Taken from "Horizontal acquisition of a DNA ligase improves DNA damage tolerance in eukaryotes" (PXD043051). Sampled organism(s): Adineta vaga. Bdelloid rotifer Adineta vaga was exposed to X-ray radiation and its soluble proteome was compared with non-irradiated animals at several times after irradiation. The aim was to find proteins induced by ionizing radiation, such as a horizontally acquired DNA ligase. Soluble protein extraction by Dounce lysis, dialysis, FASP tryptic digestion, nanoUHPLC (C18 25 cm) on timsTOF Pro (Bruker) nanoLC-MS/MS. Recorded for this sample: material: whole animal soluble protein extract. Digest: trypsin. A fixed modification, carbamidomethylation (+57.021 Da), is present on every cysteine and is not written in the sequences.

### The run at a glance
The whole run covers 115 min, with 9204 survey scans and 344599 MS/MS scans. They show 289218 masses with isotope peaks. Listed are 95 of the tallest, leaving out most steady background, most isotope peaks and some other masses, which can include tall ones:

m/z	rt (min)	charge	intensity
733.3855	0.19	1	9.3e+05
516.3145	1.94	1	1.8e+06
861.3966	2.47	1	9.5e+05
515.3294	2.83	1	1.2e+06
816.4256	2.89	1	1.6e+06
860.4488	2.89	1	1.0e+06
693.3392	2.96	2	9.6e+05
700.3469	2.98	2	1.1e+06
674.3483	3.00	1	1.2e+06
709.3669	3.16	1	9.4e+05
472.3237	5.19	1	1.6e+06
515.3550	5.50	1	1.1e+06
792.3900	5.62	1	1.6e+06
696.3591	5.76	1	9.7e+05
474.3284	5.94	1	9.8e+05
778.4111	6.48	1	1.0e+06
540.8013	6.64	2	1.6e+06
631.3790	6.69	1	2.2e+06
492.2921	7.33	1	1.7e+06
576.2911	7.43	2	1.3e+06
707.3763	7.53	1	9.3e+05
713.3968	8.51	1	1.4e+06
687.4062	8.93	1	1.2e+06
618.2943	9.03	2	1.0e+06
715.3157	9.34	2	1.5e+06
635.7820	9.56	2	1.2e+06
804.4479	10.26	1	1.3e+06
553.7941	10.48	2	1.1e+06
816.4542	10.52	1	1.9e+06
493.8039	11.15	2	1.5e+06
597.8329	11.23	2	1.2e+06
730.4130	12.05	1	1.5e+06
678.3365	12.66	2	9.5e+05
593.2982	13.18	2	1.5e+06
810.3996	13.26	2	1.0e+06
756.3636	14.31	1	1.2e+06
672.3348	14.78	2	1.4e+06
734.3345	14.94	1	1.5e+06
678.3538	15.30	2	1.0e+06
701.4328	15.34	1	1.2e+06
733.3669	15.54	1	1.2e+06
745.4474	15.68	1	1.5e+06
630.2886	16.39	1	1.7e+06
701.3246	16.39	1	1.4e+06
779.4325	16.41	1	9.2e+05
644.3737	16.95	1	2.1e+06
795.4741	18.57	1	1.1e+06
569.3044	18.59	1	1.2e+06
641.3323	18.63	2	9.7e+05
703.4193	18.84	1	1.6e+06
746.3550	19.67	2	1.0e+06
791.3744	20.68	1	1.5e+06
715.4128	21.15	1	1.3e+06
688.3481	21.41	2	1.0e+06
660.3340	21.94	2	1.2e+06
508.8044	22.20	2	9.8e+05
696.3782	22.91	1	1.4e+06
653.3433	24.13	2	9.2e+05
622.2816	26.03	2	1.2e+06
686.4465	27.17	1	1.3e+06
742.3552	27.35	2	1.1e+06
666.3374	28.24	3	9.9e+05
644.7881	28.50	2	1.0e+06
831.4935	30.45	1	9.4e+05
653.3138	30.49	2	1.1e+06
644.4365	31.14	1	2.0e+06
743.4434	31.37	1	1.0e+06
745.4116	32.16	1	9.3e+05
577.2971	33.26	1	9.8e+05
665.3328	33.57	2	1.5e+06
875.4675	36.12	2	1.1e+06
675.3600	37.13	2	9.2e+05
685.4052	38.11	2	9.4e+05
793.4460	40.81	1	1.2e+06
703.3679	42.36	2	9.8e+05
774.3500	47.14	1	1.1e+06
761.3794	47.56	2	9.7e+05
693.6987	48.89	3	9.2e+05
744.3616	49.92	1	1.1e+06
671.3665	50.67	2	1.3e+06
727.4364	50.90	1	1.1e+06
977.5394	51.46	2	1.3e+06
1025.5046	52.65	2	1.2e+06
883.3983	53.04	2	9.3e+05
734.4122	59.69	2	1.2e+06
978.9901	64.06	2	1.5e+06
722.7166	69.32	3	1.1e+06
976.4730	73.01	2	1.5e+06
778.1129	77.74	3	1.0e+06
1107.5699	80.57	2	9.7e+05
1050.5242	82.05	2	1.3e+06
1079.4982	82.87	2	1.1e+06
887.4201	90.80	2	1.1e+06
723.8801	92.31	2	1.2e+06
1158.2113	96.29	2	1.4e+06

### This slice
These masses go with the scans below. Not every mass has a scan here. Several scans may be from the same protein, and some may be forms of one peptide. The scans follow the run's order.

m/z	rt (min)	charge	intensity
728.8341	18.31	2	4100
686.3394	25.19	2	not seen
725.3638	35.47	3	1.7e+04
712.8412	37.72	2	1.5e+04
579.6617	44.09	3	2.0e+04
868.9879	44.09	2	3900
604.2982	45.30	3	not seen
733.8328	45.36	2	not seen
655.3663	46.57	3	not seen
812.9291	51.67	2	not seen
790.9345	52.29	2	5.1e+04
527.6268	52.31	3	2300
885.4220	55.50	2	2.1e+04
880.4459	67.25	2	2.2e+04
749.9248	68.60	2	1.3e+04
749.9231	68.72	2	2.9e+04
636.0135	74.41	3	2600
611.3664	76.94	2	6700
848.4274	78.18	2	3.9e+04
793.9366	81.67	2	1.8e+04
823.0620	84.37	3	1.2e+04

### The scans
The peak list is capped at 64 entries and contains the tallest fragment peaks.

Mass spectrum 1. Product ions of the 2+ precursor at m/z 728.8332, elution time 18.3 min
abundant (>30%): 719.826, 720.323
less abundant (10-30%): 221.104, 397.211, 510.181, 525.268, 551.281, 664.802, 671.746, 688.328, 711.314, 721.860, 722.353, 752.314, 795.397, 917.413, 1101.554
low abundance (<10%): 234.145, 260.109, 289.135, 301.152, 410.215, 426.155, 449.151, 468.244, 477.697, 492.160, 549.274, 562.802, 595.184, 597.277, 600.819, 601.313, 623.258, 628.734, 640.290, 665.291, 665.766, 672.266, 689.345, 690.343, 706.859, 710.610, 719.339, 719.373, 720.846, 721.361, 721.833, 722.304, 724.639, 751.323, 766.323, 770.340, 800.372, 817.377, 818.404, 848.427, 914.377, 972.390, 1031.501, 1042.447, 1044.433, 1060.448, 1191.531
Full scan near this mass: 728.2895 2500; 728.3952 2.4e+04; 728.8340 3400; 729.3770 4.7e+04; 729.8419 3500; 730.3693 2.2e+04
ID: QHCTLEYGAYSK
Chance of being right: 99%
Assigned peaks: 234.145 = y2, 397.211 = y3, 426.155 = b3, 468.244 = y4, 510.181 = b4-NH3, 525.268 = y5, 623.258 = b5-NH3, 640.290 = b5, 664.802 = y11++, 688.328 = y6, 719.826 = precursor-H2O++, 720.323 = precursor-NH3++, 751.323 = b6-H2O, 752.314 = b6-NH3, 817.377 = y7, 914.377 = b7-H2O, 972.390 = b8-NH3, 1031.501 = y9, 1042.447 = b9-H2O, 1060.448 = b9, 1191.531 = y10

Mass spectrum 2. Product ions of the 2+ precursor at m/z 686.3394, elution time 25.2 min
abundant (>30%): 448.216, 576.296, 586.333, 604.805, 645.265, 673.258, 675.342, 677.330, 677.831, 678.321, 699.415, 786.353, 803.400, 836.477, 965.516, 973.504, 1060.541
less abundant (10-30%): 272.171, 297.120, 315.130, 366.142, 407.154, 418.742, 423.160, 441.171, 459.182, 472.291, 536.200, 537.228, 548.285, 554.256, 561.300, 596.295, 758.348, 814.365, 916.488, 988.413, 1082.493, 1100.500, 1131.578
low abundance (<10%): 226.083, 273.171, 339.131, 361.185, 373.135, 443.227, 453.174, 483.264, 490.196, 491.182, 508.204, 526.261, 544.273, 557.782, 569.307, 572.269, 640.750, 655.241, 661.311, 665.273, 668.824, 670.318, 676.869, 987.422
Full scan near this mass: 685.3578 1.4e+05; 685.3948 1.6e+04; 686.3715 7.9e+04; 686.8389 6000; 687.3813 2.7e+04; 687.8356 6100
ID: YGGEEHLNSIPR
Chance of being right: 99%
Assigned peaks: 272.171 = y2, 373.135 = int(GGEE), 407.154 = b4, 418.742 = y7++, 453.174 = int(GEEH), 472.291 = y4, 483.264 = y8++, 508.204 = a5, 536.200 = b5, 569.307 = y5-NH3, 576.296 = y10++, 586.333 = y5, 596.295 = y11-NH3++, 604.805 = y11++, 645.265 = a6, 655.241 = b6-H2O, 673.258 = b6, 677.330 = precursor-H2O++, 677.831 = precursor-NH3++, 699.415 = y6, 758.348 = a7, 786.353 = b7, 836.477 = y7, 965.516 = y8, 987.422 = b9, 1082.493 = b10-H2O, 1100.500 = b10

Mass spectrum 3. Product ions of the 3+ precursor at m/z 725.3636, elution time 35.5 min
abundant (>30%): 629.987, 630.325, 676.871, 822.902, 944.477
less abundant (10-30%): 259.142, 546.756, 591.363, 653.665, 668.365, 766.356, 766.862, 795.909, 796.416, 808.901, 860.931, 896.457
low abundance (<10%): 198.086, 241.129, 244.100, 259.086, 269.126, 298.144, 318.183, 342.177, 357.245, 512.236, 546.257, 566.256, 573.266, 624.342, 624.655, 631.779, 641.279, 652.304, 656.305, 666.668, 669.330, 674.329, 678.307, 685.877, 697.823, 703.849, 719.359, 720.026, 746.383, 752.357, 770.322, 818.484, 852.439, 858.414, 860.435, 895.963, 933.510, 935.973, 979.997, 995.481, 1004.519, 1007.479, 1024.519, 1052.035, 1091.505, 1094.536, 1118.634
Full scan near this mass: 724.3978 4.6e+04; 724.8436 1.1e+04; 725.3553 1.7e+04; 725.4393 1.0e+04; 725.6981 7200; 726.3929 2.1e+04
ID: AGSAPAEVDEEGKDINPHIPK
Chance of being right: 99%
Assigned peaks: 198.086 = b3-H2O, 269.126 = b4-H2O, 357.245 = y3, 512.236 = int(PAEVD), 566.256 = b7-H2O, 591.363 = y5, 624.342 = y11++, 641.279 = int(PAEVDE), 653.665 = y18+++, 719.359 = precursor-H2O+++, 746.383 = y13++, 795.909 = y14++, 796.416 = y14++ iso1, 818.484 = y7, 860.435 = y15++, 860.931 = y15++ iso1, 895.963 = y16++, 896.457 = y16++ iso1, 933.510 = y8, 935.973 = y17-NH3++, 944.477 = y17++, 979.997 = y18++, 1052.035 = y20++, 1118.634 = y10

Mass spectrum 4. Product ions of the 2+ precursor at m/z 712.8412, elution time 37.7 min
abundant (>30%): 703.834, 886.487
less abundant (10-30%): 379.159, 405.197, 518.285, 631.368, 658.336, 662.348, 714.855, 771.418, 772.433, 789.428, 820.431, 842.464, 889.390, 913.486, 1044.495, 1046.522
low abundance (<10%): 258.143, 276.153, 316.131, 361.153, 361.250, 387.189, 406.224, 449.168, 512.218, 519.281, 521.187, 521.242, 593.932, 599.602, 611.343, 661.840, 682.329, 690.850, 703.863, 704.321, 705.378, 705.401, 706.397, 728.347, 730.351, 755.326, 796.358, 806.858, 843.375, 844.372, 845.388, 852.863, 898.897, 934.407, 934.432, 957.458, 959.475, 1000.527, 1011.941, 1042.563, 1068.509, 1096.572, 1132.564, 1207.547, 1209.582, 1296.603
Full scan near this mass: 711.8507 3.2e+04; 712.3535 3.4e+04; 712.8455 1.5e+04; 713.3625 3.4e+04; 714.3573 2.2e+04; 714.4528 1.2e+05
ID: not identified

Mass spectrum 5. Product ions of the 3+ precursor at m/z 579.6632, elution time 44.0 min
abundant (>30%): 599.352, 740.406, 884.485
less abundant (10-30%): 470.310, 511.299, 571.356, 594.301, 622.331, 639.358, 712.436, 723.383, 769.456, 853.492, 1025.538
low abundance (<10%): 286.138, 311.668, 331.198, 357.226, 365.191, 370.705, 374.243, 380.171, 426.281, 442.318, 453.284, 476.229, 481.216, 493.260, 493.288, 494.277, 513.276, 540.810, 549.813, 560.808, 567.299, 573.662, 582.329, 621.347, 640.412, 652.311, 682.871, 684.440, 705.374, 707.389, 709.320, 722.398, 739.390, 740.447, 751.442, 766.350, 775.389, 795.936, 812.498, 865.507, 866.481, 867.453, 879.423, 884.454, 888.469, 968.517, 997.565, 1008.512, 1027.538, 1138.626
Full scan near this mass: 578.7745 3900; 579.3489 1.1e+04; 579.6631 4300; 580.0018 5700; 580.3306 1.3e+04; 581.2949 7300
ID: RVTIELGDLTQHNLK
Chance of being right: 99%
Assigned peaks: 286.138 = int(LGD), 311.668 = y5-NH3++, 357.226 = b3, 365.191 = int(HNL), 370.705 = y6++, 374.243 = y3, 380.171 = int(QHN), 442.318 = a4, 453.284 = b4-NH3, 470.310 = b4, 481.216 = int(TQHN), 493.288 = y4-H2O, 494.277 = y4-NH3, 511.299 = y4, 513.276 = y9++, 540.810 = b10-H2O++, 549.813 = b10++, 560.808 = y10-H2O++, 571.356 = a5, 573.662 = precursor-H2O+++, 582.329 = b5-NH3, 599.352 = b5, 622.331 = y5-NH3, 639.358 = y5, 684.440 = a6, 712.436 = b6, 722.398 = y6-H2O, 723.383 = y6-NH3, 739.390 = b13++, 740.406 = y6, 751.442 = b7-H2O, 769.456 = b7, 795.936 = b14++, 853.492 = y7, 866.481 = b8-H2O, 867.453 = b8-NH3, 884.485 = b8, 968.517 = y8, 997.565 = b9, 1008.512 = y9-NH3, 1025.538 = y9, 1138.626 = y10

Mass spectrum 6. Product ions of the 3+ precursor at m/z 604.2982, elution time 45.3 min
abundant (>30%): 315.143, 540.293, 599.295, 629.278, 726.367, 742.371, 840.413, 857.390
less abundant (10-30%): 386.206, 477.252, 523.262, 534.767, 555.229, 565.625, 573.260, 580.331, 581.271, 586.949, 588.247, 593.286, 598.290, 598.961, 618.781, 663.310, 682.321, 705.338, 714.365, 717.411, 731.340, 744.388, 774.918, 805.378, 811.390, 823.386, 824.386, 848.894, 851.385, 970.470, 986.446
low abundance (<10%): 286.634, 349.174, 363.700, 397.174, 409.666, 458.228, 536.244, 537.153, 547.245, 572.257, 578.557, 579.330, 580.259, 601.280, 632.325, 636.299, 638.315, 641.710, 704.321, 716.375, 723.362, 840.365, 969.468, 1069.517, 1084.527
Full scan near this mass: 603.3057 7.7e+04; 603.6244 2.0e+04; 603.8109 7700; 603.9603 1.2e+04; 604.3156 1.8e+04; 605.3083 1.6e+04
ID: DRWNGIDINWHQQK with an M+1 precursor
Chance of being right: 99%
Assigned peaks: 286.634 = b4++, 315.143 = b5++, 386.206 = y3-NH3, 477.252 = y7++, 523.262 = y4-NH3, 534.767 = y8++, 540.293 = y4, 555.229 = b4-NH3, 565.625 = y13+++, 572.257 = b4, 573.260 = b4 iso1, 580.259 = int(WHQQ), 598.290 = precursor-NH3+++, 629.278 = b5, 704.321 = b11++, 714.365 = a6, 726.367 = y5, 742.371 = b6, 823.386 = y6-NH3, 824.386 = y6-NH3 iso1, 840.365 = b7-NH3, 840.413 = y6, 857.390 = b7, 970.470 = b8, 1084.527 = b9

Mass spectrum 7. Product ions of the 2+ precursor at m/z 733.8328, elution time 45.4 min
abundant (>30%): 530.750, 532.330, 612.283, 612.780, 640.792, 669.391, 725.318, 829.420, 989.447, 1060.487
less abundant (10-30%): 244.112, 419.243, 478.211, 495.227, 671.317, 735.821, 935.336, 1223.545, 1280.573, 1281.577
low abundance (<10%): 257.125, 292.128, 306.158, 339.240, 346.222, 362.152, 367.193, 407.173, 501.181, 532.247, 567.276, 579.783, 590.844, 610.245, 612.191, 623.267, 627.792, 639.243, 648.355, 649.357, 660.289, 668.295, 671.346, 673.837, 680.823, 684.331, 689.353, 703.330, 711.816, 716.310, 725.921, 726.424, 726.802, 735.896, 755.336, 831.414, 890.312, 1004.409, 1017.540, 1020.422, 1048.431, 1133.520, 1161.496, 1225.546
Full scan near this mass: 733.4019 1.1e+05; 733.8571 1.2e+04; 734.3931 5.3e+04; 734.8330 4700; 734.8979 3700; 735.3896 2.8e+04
ID: WGYACCHLLMR
Chance of being right: 99%
Assigned peaks: 244.112 = b2, 292.128 = int(GYA), 306.158 = y2, 407.173 = b3, 419.243 = y3, 478.211 = b4, 495.227 = y7++, 530.750 = y8++, 532.330 = y4, 612.283 = y9++, 612.780 = y9++ iso1, 640.792 = y10++, 669.391 = y5, 725.318 = precursor-NH3++, 829.420 = y6, 935.336 = b7, 989.447 = y7, 1020.422 = a8, 1048.431 = b8, 1060.487 = y8, 1161.496 = b9, 1223.545 = y9, 1280.573 = y10, 1281.577 = y10 iso1

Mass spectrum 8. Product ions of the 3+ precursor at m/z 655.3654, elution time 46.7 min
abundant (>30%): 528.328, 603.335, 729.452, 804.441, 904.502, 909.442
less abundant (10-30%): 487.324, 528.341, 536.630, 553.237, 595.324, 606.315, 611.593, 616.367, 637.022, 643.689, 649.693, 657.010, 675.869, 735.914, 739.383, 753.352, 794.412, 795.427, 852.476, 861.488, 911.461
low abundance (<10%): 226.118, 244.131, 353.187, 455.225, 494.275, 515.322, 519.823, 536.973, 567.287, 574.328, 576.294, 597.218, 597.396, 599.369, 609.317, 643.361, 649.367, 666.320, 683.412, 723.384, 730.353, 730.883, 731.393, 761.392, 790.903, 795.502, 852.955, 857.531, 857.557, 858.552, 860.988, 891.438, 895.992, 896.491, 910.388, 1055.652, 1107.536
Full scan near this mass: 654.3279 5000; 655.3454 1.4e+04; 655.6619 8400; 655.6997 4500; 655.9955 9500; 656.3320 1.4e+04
ID: GVSIHTQADPTKLELLNK
Chance of being right: 99%
Assigned peaks: 226.118 = b3-H2O, 244.131 = b3, 353.187 = b7-H2O++, 455.225 = b9++, 487.324 = y4, 494.275 = b5, 519.823 = y9-NH3++, 528.328 = y9++, 574.328 = y15+++, 595.324 = b6, 603.335 = y16+++, 609.317 = b12-H2O++, 616.367 = y5, 649.367 = precursor-H2O+++, 649.693 = precursor-NH3+++, 723.384 = b7, 729.452 = y6, 730.883 = b14-NH3++, 735.914 = y13++, 739.383 = b14++, 794.412 = b8, 795.427 = y14-H2O++, 804.441 = y14++, 852.476 = b16++, 857.557 = y7, 860.988 = y15++, 861.488 = y15++ iso1, 891.438 = b9-H2O, 895.992 = y16-NH3++, 896.491 = y16-NH3++ iso1, 904.502 = y16++, 909.442 = b9, 1055.652 = y9, 1107.536 = b11

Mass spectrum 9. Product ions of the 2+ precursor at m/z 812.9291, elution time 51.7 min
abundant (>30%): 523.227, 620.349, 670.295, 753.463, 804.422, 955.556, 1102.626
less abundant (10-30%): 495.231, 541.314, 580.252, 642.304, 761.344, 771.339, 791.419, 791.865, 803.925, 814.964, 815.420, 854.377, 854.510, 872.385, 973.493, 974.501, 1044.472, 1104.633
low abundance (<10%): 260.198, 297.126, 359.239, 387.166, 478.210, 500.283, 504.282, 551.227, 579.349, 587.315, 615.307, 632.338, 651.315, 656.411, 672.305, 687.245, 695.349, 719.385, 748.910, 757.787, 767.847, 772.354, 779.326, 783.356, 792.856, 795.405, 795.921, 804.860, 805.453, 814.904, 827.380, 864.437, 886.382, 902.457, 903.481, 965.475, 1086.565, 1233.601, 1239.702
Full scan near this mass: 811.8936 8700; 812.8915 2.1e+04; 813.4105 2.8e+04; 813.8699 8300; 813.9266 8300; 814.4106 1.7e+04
ID: [+42.0106]-SQQHFTTPPSILAR
Chance of being right: 99%
Assigned peaks: 359.239 = y3, 495.231 = a4, 523.227 = b4, 579.349 = int(PPSILA), 620.349 = y11++, 642.304 = a5, 656.411 = y6, 670.295 = b5, 753.463 = y7, 771.339 = b6, 803.925 = precursor-H2O++, 804.422 = precursor-NH3++, 854.377 = b7-H2O, 854.510 = y8, 872.385 = b7, 955.556 = y9, 1102.626 = y10, 1239.702 = y11

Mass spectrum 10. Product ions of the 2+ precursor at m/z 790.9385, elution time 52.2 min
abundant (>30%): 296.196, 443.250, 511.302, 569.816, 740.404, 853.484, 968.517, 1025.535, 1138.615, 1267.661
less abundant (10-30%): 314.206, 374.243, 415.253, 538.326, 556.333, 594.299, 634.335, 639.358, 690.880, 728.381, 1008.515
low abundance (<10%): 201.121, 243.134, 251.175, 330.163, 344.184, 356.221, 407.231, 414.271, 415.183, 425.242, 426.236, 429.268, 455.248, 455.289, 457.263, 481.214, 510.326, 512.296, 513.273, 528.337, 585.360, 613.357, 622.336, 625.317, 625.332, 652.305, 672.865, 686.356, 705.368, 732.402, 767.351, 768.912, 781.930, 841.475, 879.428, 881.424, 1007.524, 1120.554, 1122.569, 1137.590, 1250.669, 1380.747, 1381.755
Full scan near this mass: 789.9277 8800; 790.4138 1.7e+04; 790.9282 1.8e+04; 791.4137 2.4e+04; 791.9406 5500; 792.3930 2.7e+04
Against scan 5, this peptide measures about 156.11 Da lighter. Recurring here: that scan's y4, y5, y6, y7, y8, y9, y9++ and y10. Shifted by that mass: scan 5's b3 to 201.121 (b2 here), b4 to 314.206 (b3 here), b5 to 443.250 (b4 here), b6 to 556.333 (b5 here), b7 to 613.357 (b6 here).
ID: VTIELGDLTQHNLK
Chance of being right: 99%
Assigned peaks: 201.121 = b2, 243.134 = int(IE), 296.196 = b3-H2O, 314.206 = b3, 330.163 = int(DLT), 344.184 = int(TIE), 374.243 = y3, 415.183 = int(ELGD), 415.253 = a4, 425.242 = b4-H2O, 443.250 = b4, 457.263 = int(TIEL), 481.214 = int(TQHN), 511.302 = y4, 513.273 = y9++, 528.337 = a5, 538.326 = b5-H2O, 556.333 = b5, 569.816 = y10++, 585.360 = a6, 613.357 = b6, 622.336 = y5-NH3, 625.332 = y11-H2O++, 634.335 = y11++, 639.358 = y5, 690.880 = y12++, 728.381 = b7, 732.402 = y13-H2O++, 740.404 = y6, 781.930 = precursor-H2O++, 841.475 = b8, 853.484 = y7, 968.517 = y8, 1007.524 = y9-H2O, 1008.515 = y9-NH3, 1025.535 = y9, 1138.615 = y10, 1267.661 = y11, 1380.747 = y12, 1381.755 = y12 iso1

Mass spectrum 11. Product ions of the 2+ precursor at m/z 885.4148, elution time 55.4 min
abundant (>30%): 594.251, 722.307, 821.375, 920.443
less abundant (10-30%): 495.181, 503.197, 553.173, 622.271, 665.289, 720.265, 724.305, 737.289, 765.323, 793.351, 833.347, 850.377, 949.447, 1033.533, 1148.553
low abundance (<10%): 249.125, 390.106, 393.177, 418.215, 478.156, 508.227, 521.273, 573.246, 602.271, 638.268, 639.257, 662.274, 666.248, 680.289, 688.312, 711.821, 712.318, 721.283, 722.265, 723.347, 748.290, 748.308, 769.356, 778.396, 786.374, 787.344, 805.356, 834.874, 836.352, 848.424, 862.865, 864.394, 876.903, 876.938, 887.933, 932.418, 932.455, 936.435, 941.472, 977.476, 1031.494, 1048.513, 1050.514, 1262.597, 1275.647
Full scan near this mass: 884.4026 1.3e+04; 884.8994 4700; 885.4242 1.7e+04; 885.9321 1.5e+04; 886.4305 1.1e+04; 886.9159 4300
ID: LAYCNDIVVGAVCCR
Chance of being right: 99%
Assigned peaks: 390.106 = int(CND), 478.156 = y3-NH3, 495.181 = y3, 508.227 = b4, 553.173 = int(YCND), 594.251 = y4, 622.271 = b5, 665.289 = y5, 711.821 = y12++, 712.318 = y12++ iso1, 720.265 = b6-NH3, 722.307 = y6, 737.289 = b6, 793.351 = y13++, 821.375 = y7, 833.347 = b7-NH3, 850.377 = b7, 876.903 = precursor-NH3++, 920.443 = y8, 932.418 = b8-NH3, 949.447 = b8, 1031.494 = b9-NH3, 1033.533 = y9, 1048.513 = b9, 1148.553 = y10, 1262.597 = y11, 1275.647 = b12

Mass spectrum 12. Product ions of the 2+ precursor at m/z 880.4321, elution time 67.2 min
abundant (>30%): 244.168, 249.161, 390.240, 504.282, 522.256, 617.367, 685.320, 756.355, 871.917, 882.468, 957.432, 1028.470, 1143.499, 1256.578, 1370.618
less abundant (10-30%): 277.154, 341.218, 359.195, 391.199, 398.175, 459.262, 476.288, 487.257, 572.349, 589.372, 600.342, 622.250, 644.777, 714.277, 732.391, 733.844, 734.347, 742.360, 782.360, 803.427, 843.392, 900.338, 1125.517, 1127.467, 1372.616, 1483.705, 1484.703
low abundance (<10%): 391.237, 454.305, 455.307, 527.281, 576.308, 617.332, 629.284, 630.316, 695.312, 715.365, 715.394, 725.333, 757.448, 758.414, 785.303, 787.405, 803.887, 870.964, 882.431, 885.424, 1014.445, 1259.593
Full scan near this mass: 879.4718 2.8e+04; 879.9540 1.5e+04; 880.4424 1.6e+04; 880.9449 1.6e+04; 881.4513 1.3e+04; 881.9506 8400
ID: YLLNLDANSAYYDPK
Chance of being right: 99%
Assigned peaks: 244.168 = y2, 249.161 = a2, 277.154 = b2, 341.218 = int(LLN), 359.195 = y3, 390.240 = b3, 398.175 = int(AYY), 454.305 = int(LLNL), 476.288 = a4, 487.257 = b4-NH3, 504.282 = b4, 522.256 = y4, 589.372 = a5, 600.342 = b5-NH3, 617.367 = b5, 685.320 = y5, 715.365 = b6-NH3, 732.391 = b6, 733.844 = y13-NH3++, 734.347 = y13-NH3++ iso1, 742.360 = y13++, 756.355 = y6, 803.427 = b7, 843.392 = y7, 871.917 = precursor-NH3++, 957.432 = y8, 1028.470 = y9, 1143.499 = y10, 1256.578 = y11, 1370.618 = y12, 1483.705 = y13, 1484.703 = y13 iso1

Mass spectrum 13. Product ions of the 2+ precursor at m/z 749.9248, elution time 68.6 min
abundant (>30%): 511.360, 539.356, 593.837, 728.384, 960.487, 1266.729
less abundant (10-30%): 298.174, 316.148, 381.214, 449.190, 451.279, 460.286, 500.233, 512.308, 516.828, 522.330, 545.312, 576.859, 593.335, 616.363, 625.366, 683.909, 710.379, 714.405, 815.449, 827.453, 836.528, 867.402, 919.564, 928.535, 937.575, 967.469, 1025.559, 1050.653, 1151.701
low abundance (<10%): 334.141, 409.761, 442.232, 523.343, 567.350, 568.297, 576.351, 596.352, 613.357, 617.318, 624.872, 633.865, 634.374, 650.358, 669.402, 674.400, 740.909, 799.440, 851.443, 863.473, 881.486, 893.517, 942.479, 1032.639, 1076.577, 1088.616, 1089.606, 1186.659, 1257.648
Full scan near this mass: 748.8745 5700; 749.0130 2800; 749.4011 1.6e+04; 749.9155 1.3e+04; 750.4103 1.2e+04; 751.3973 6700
ID: KIPTVPLSTITDVD
Chance of being right: 99%
Assigned peaks: 298.174 = int(PTV), 316.148 = int(TDV), 409.761 = b8-H2O++, 449.190 = y4, 460.286 = b9-H2O++, 511.360 = a5, 512.308 = int(PLSTI), 516.828 = b10-H2O++, 522.330 = b5-NH3, 539.356 = b5, 567.350 = b11-H2O++, 576.351 = b11++, 613.357 = int(PLSTIT), 624.872 = b12-H2O++, 625.366 = b12-NH3++, 633.865 = b12++, 674.400 = b13-H2O++, 740.909 = precursor-H2O++, 836.528 = b8, 919.564 = b9-H2O, 937.575 = b9, 942.479 = y9-H2O, 960.487 = y9, 1032.639 = b10-H2O, 1050.653 = b10, 1151.701 = b11, 1257.648 = y12, 1266.729 = b12

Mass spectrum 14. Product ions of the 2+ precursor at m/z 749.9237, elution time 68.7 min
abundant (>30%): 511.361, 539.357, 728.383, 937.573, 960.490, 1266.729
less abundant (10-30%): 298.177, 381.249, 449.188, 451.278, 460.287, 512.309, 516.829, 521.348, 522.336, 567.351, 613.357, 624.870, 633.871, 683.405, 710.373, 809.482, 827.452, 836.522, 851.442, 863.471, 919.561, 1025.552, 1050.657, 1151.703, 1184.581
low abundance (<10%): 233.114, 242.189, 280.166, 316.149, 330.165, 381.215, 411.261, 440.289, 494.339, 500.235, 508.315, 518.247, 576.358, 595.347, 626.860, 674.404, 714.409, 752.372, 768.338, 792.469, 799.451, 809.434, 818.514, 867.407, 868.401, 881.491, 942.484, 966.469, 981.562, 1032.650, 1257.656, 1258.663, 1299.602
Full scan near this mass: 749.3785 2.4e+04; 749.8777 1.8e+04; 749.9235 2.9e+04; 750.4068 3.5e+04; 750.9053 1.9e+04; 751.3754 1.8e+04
The same precursor as scan 13 and at about the same time. The peaks in common include that scan's b10, b11, b11++, b12, b12++, y4, y9 and y12.
ID: KIPTVPLSTITDVD
Chance of being right: 99%
Assigned peaks: 233.114 = y2, 242.189 = b2, 280.166 = int(PTV-H2O), 298.177 = int(PTV), 316.149 = int(TDV), 330.165 = int(ITD), 411.261 = int(IPTV), 440.289 = b4, 449.188 = y4, 460.287 = b9-H2O++, 508.315 = int(PTVPL), 511.361 = a5, 512.309 = int(PLSTI), 516.829 = b10-H2O++, 521.348 = b5-H2O, 522.336 = b5-NH3, 539.357 = b5, 567.351 = b11-H2O++, 576.358 = b11++, 595.347 = int(PTVPLS), 613.357 = int(PLSTIT), 624.870 = b12-H2O++, 633.871 = b12++, 674.404 = b13-H2O++, 683.405 = b13++, 818.514 = b8-H2O, 836.522 = b8, 919.561 = b9-H2O, 937.573 = b9, 942.484 = y9-H2O, 960.490 = y9, 1032.650 = b10-H2O, 1050.657 = b10, 1151.703 = b11, 1257.656 = y12, 1258.663 = y12 iso1, 1266.729 = b12

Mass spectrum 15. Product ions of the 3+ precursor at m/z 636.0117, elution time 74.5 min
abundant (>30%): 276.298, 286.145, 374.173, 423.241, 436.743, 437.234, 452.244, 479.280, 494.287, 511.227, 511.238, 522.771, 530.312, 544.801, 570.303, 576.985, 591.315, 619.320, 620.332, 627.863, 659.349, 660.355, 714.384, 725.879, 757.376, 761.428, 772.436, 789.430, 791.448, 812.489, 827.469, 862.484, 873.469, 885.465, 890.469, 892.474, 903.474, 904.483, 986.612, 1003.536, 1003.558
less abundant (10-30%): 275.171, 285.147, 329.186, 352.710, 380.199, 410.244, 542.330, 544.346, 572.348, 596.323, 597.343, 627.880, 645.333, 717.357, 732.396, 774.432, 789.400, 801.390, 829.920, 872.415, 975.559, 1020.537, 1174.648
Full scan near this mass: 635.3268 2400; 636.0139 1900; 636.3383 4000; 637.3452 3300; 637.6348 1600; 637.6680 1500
ID: YRELGLGTLMLEHVFK
Chance of being right: 99%
Assigned peaks: 374.173 = int(MLE), 436.743 = b8-H2O++, 437.234 = b8-NH3++, 452.244 = y7++, 530.312 = y4, 619.320 = b5, 659.349 = y5, 714.384 = b6-H2O, 732.396 = b6, 761.428 = a7, 772.436 = y6, 789.430 = b7, 862.484 = a8, 885.465 = y7-H2O, 890.469 = b8, 903.474 = y7, 904.483 = y7 iso1, 975.559 = a9, 1003.558 = b9, 1174.648 = y10

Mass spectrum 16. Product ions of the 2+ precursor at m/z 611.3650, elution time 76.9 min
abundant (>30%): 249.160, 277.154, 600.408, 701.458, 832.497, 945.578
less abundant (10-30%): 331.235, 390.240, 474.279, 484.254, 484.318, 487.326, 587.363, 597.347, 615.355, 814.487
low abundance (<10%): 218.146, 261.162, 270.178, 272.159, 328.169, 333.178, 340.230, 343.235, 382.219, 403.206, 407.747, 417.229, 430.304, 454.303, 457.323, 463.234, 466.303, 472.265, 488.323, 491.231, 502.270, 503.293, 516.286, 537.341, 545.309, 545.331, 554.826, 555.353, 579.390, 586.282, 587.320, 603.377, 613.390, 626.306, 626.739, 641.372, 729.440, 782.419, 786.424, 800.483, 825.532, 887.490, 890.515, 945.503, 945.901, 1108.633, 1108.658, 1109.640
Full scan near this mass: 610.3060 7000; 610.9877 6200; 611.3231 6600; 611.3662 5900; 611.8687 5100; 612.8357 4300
ID: LYIMTLGVLAK
Chance of being right: 99%
Assigned peaks: 218.146 = y2, 249.160 = a2, 272.159 = int(TLG), 277.154 = b2, 331.235 = y3, 390.240 = b3, 407.747 = y8-H2O++, 430.304 = y4, 487.326 = y5, 554.826 = y10++, 600.408 = y6, 701.458 = y7, 814.487 = y8-H2O, 832.497 = y8, 945.578 = y9, 1108.633 = y10

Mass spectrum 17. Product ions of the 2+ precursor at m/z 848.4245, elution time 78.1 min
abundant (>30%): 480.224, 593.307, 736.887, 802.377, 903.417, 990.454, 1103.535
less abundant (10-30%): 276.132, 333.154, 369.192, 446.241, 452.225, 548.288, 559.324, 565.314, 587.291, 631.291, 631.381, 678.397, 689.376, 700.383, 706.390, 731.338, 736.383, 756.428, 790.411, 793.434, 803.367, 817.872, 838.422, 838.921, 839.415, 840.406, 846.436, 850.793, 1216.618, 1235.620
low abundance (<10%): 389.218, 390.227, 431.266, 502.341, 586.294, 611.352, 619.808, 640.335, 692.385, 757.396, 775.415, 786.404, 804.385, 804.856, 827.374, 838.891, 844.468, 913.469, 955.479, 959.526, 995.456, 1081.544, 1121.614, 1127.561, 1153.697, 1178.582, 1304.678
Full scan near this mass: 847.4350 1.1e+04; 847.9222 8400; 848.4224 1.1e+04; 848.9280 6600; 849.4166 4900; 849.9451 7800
ID: FGFQIISTATEYYR
Chance of being right: 90%
Assigned peaks: 276.132 = int(FQ), 333.154 = int(GFQ), 389.218 = int(FQI), 446.241 = int(GFQI), 452.225 = a4, 480.224 = b4, 565.314 = a5, 593.307 = b5, 678.397 = a6, 689.376 = b6-NH3, 706.390 = b6, 731.338 = y5, 775.415 = b7-H2O, 793.434 = b7, 802.377 = y6, 839.415 = precursor-H2O++, 903.417 = y7, 990.454 = y8, 1103.535 = y9, 1178.582 = b11-NH3, 1216.618 = y10

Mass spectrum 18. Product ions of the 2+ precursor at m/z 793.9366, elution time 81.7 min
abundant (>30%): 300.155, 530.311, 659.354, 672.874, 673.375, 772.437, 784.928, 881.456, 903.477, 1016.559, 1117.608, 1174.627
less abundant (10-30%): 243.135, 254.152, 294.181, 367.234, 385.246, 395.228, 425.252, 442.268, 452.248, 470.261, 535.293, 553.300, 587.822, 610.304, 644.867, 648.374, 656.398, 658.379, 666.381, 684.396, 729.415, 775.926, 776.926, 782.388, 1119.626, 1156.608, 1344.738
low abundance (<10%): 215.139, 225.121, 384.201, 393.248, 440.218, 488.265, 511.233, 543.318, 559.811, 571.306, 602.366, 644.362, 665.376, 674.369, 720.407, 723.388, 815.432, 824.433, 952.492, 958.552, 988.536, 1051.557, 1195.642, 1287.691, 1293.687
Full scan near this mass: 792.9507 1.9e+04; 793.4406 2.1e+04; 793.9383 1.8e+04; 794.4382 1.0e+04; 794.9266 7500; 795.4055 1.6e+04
Relative to scan 15, the neutral mass is about 319.15 Da lighter. The peaks in common include scan 15's y4, y5, y6, y7, y7++ and y10. Moved by the same mass: that scan's b8 to 571.306 (b6 here), b9 to 684.396 (b7 here).
ID: ELGLGTLMLEHVFK
Chance of being right: 99%
Assigned peaks: 215.139 = a2, 225.121 = b2-H2O, 243.135 = b2, 294.181 = y2, 300.155 = b3, 384.201 = int(HVF), 385.246 = int(LGTL), 393.248 = y3, 395.228 = b4-H2O, 442.268 = a5, 452.248 = y7++, 470.261 = b5, 511.233 = int(MLEH), 530.311 = y4, 543.318 = a6, 553.300 = b6-H2O, 571.306 = b6, 587.822 = y10++, 644.362 = y11++, 656.398 = a7, 659.354 = y5, 666.381 = b7-H2O, 672.874 = y12++, 673.375 = y12++ iso1, 684.396 = b7, 720.407 = y13-H2O++, 729.415 = y13++, 772.437 = y6, 784.928 = precursor-H2O++, 815.432 = b8, 903.477 = y7, 1016.559 = y8, 1117.608 = y9, 1156.608 = y10-H2O, 1174.627 = y10, 1293.687 = b12, 1344.738 = y12

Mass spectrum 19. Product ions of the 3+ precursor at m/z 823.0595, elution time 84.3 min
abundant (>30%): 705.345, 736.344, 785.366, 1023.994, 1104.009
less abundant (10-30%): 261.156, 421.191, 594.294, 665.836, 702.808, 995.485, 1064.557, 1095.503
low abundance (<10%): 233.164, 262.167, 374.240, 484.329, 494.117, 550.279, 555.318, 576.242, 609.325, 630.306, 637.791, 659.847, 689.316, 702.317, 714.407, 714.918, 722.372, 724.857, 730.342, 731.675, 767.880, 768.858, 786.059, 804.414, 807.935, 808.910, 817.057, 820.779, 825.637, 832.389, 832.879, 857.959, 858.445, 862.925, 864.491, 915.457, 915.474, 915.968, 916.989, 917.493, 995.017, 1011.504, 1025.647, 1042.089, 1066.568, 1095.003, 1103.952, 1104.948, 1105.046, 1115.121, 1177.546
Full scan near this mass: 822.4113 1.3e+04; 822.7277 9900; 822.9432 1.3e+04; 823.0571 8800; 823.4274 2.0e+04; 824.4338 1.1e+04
ID: LFCGCDTGLLHEFLVSEDLNK
Chance of being right: 99%
Assigned peaks: 233.164 = a2, 261.156 = b2, 374.240 = y3, 421.191 = b3, 637.791 = b11++, 665.836 = y11++, 702.317 = b12++, 705.345 = y6, 722.372 = y12++, 736.344 = y19+++, 785.366 = y20+++, 804.414 = y7, 817.057 = precursor-H2O+++, 832.389 = b14++, 857.959 = y15++, 915.474 = y16++, 915.968 = y16++ iso1, 917.493 = y8, 995.485 = y17++, 1023.994 = y18++, 1064.557 = y9, 1095.003 = b19-H2O++, 1095.503 = y19-NH3++, 1104.009 = b19++, 1177.546 = y20++

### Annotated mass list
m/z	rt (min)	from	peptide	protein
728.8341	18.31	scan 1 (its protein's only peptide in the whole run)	QHCTLEYGAYSK	protein-serine/threonine phosphatase (A0A813SFY5) (rests on one peptide)
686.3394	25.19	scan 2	YGGEEHLNSIPR	a variant or close relative of Pre-mRNA-splicing factor SLU7 (A0A814DG41)
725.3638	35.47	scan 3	AGSAPAEVDEEGKDINPHIPK	Pre-mRNA-splicing factor SLU7 (A0A814DG41)
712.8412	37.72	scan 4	unknown	-
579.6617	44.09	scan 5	RVTIELGDLTQHNLK	N-terminal methionine N(alpha)-acetyltransferase NatE (A0A814QCJ5)
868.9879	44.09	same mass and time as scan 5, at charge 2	RVTIELGDLTQHNLK	N-terminal methionine N(alpha)-acetyltransferase NatE (A0A814QCJ5)
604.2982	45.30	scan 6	DRWNGIDINWHQQK with an M+1 precursor	a variant or close relative of Pre-mRNA-splicing factor SLU7 (A0A814DG41)
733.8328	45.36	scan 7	WGYACCHLLMR	Pre-mRNA-splicing factor SLU7 (A0A814DG41)
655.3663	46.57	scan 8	GVSIHTQADPTKLELLNK	Pre-mRNA-splicing factor SLU7 (A0A814DG41)
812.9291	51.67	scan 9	[+42.0106]-SQQHFTTPPSILAR	Pre-mRNA-splicing factor SLU7 (A0A814DG41)
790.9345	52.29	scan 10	VTIELGDLTQHNLK	N-terminal methionine N(alpha)-acetyltransferase NatE (A0A814QCJ5)
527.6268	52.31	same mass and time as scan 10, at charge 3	VTIELGDLTQHNLK	N-terminal methionine N(alpha)-acetyltransferase NatE (A0A814QCJ5)
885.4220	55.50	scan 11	LAYCNDIVVGAVCCR	N-terminal methionine N(alpha)-acetyltransferase NatE (A0A814QCJ5)
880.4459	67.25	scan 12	YLLNLDANSAYYDPK	Pre-mRNA-splicing factor SLU7 (A0A814DG41)
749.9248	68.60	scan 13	KIPTVPLSTITDVD	N-terminal methionine N(alpha)-acetyltransferase NatE (A0A814QCJ5)
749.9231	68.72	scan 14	KIPTVPLSTITDVD	N-terminal methionine N(alpha)-acetyltransferase NatE (A0A814QCJ5)
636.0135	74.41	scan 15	YRELGLGTLMLEHVFK	N-terminal methionine N(alpha)-acetyltransferase NatE (A0A814QCJ5)
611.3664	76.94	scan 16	LYIMTLGVLAK	N-terminal methionine N(alpha)-acetyltransferase NatE (A0A814QCJ5)
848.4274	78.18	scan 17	FGFQIISTATEYYR	N-terminal methionine N(alpha)-acetyltransferase NatE (A0A814QCJ5)
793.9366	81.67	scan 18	ELGLGTLMLEHVFK	N-terminal methionine N(alpha)-acetyltransferase NatE (A0A814QCJ5)
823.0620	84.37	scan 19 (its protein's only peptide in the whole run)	LFCGCDTGLLHEFLVSEDLNK	Uncharacterized protein (A0A814U084) (rests on one peptide)

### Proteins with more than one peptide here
- Scans 2, 3, 6, 7, 8, 9 and 12: 7 peptides of Pre-mRNA-splicing factor SLU7 (EDS130_LOCUS12537, A0A814DG41, Adineta ricciae) or of its close relatives.
- Scans 5, 10, 11, 13, 14, 15, 16, 17 and 18: 8 peptides of N-terminal methionine N(alpha)-acetyltransferase NatE (OKA104_LOCUS14124, A0A814QCJ5, Adineta steineri). These scans cover residues 30-44, 75-89, 99-125, 154-167 and 203-216 of its 216 residues.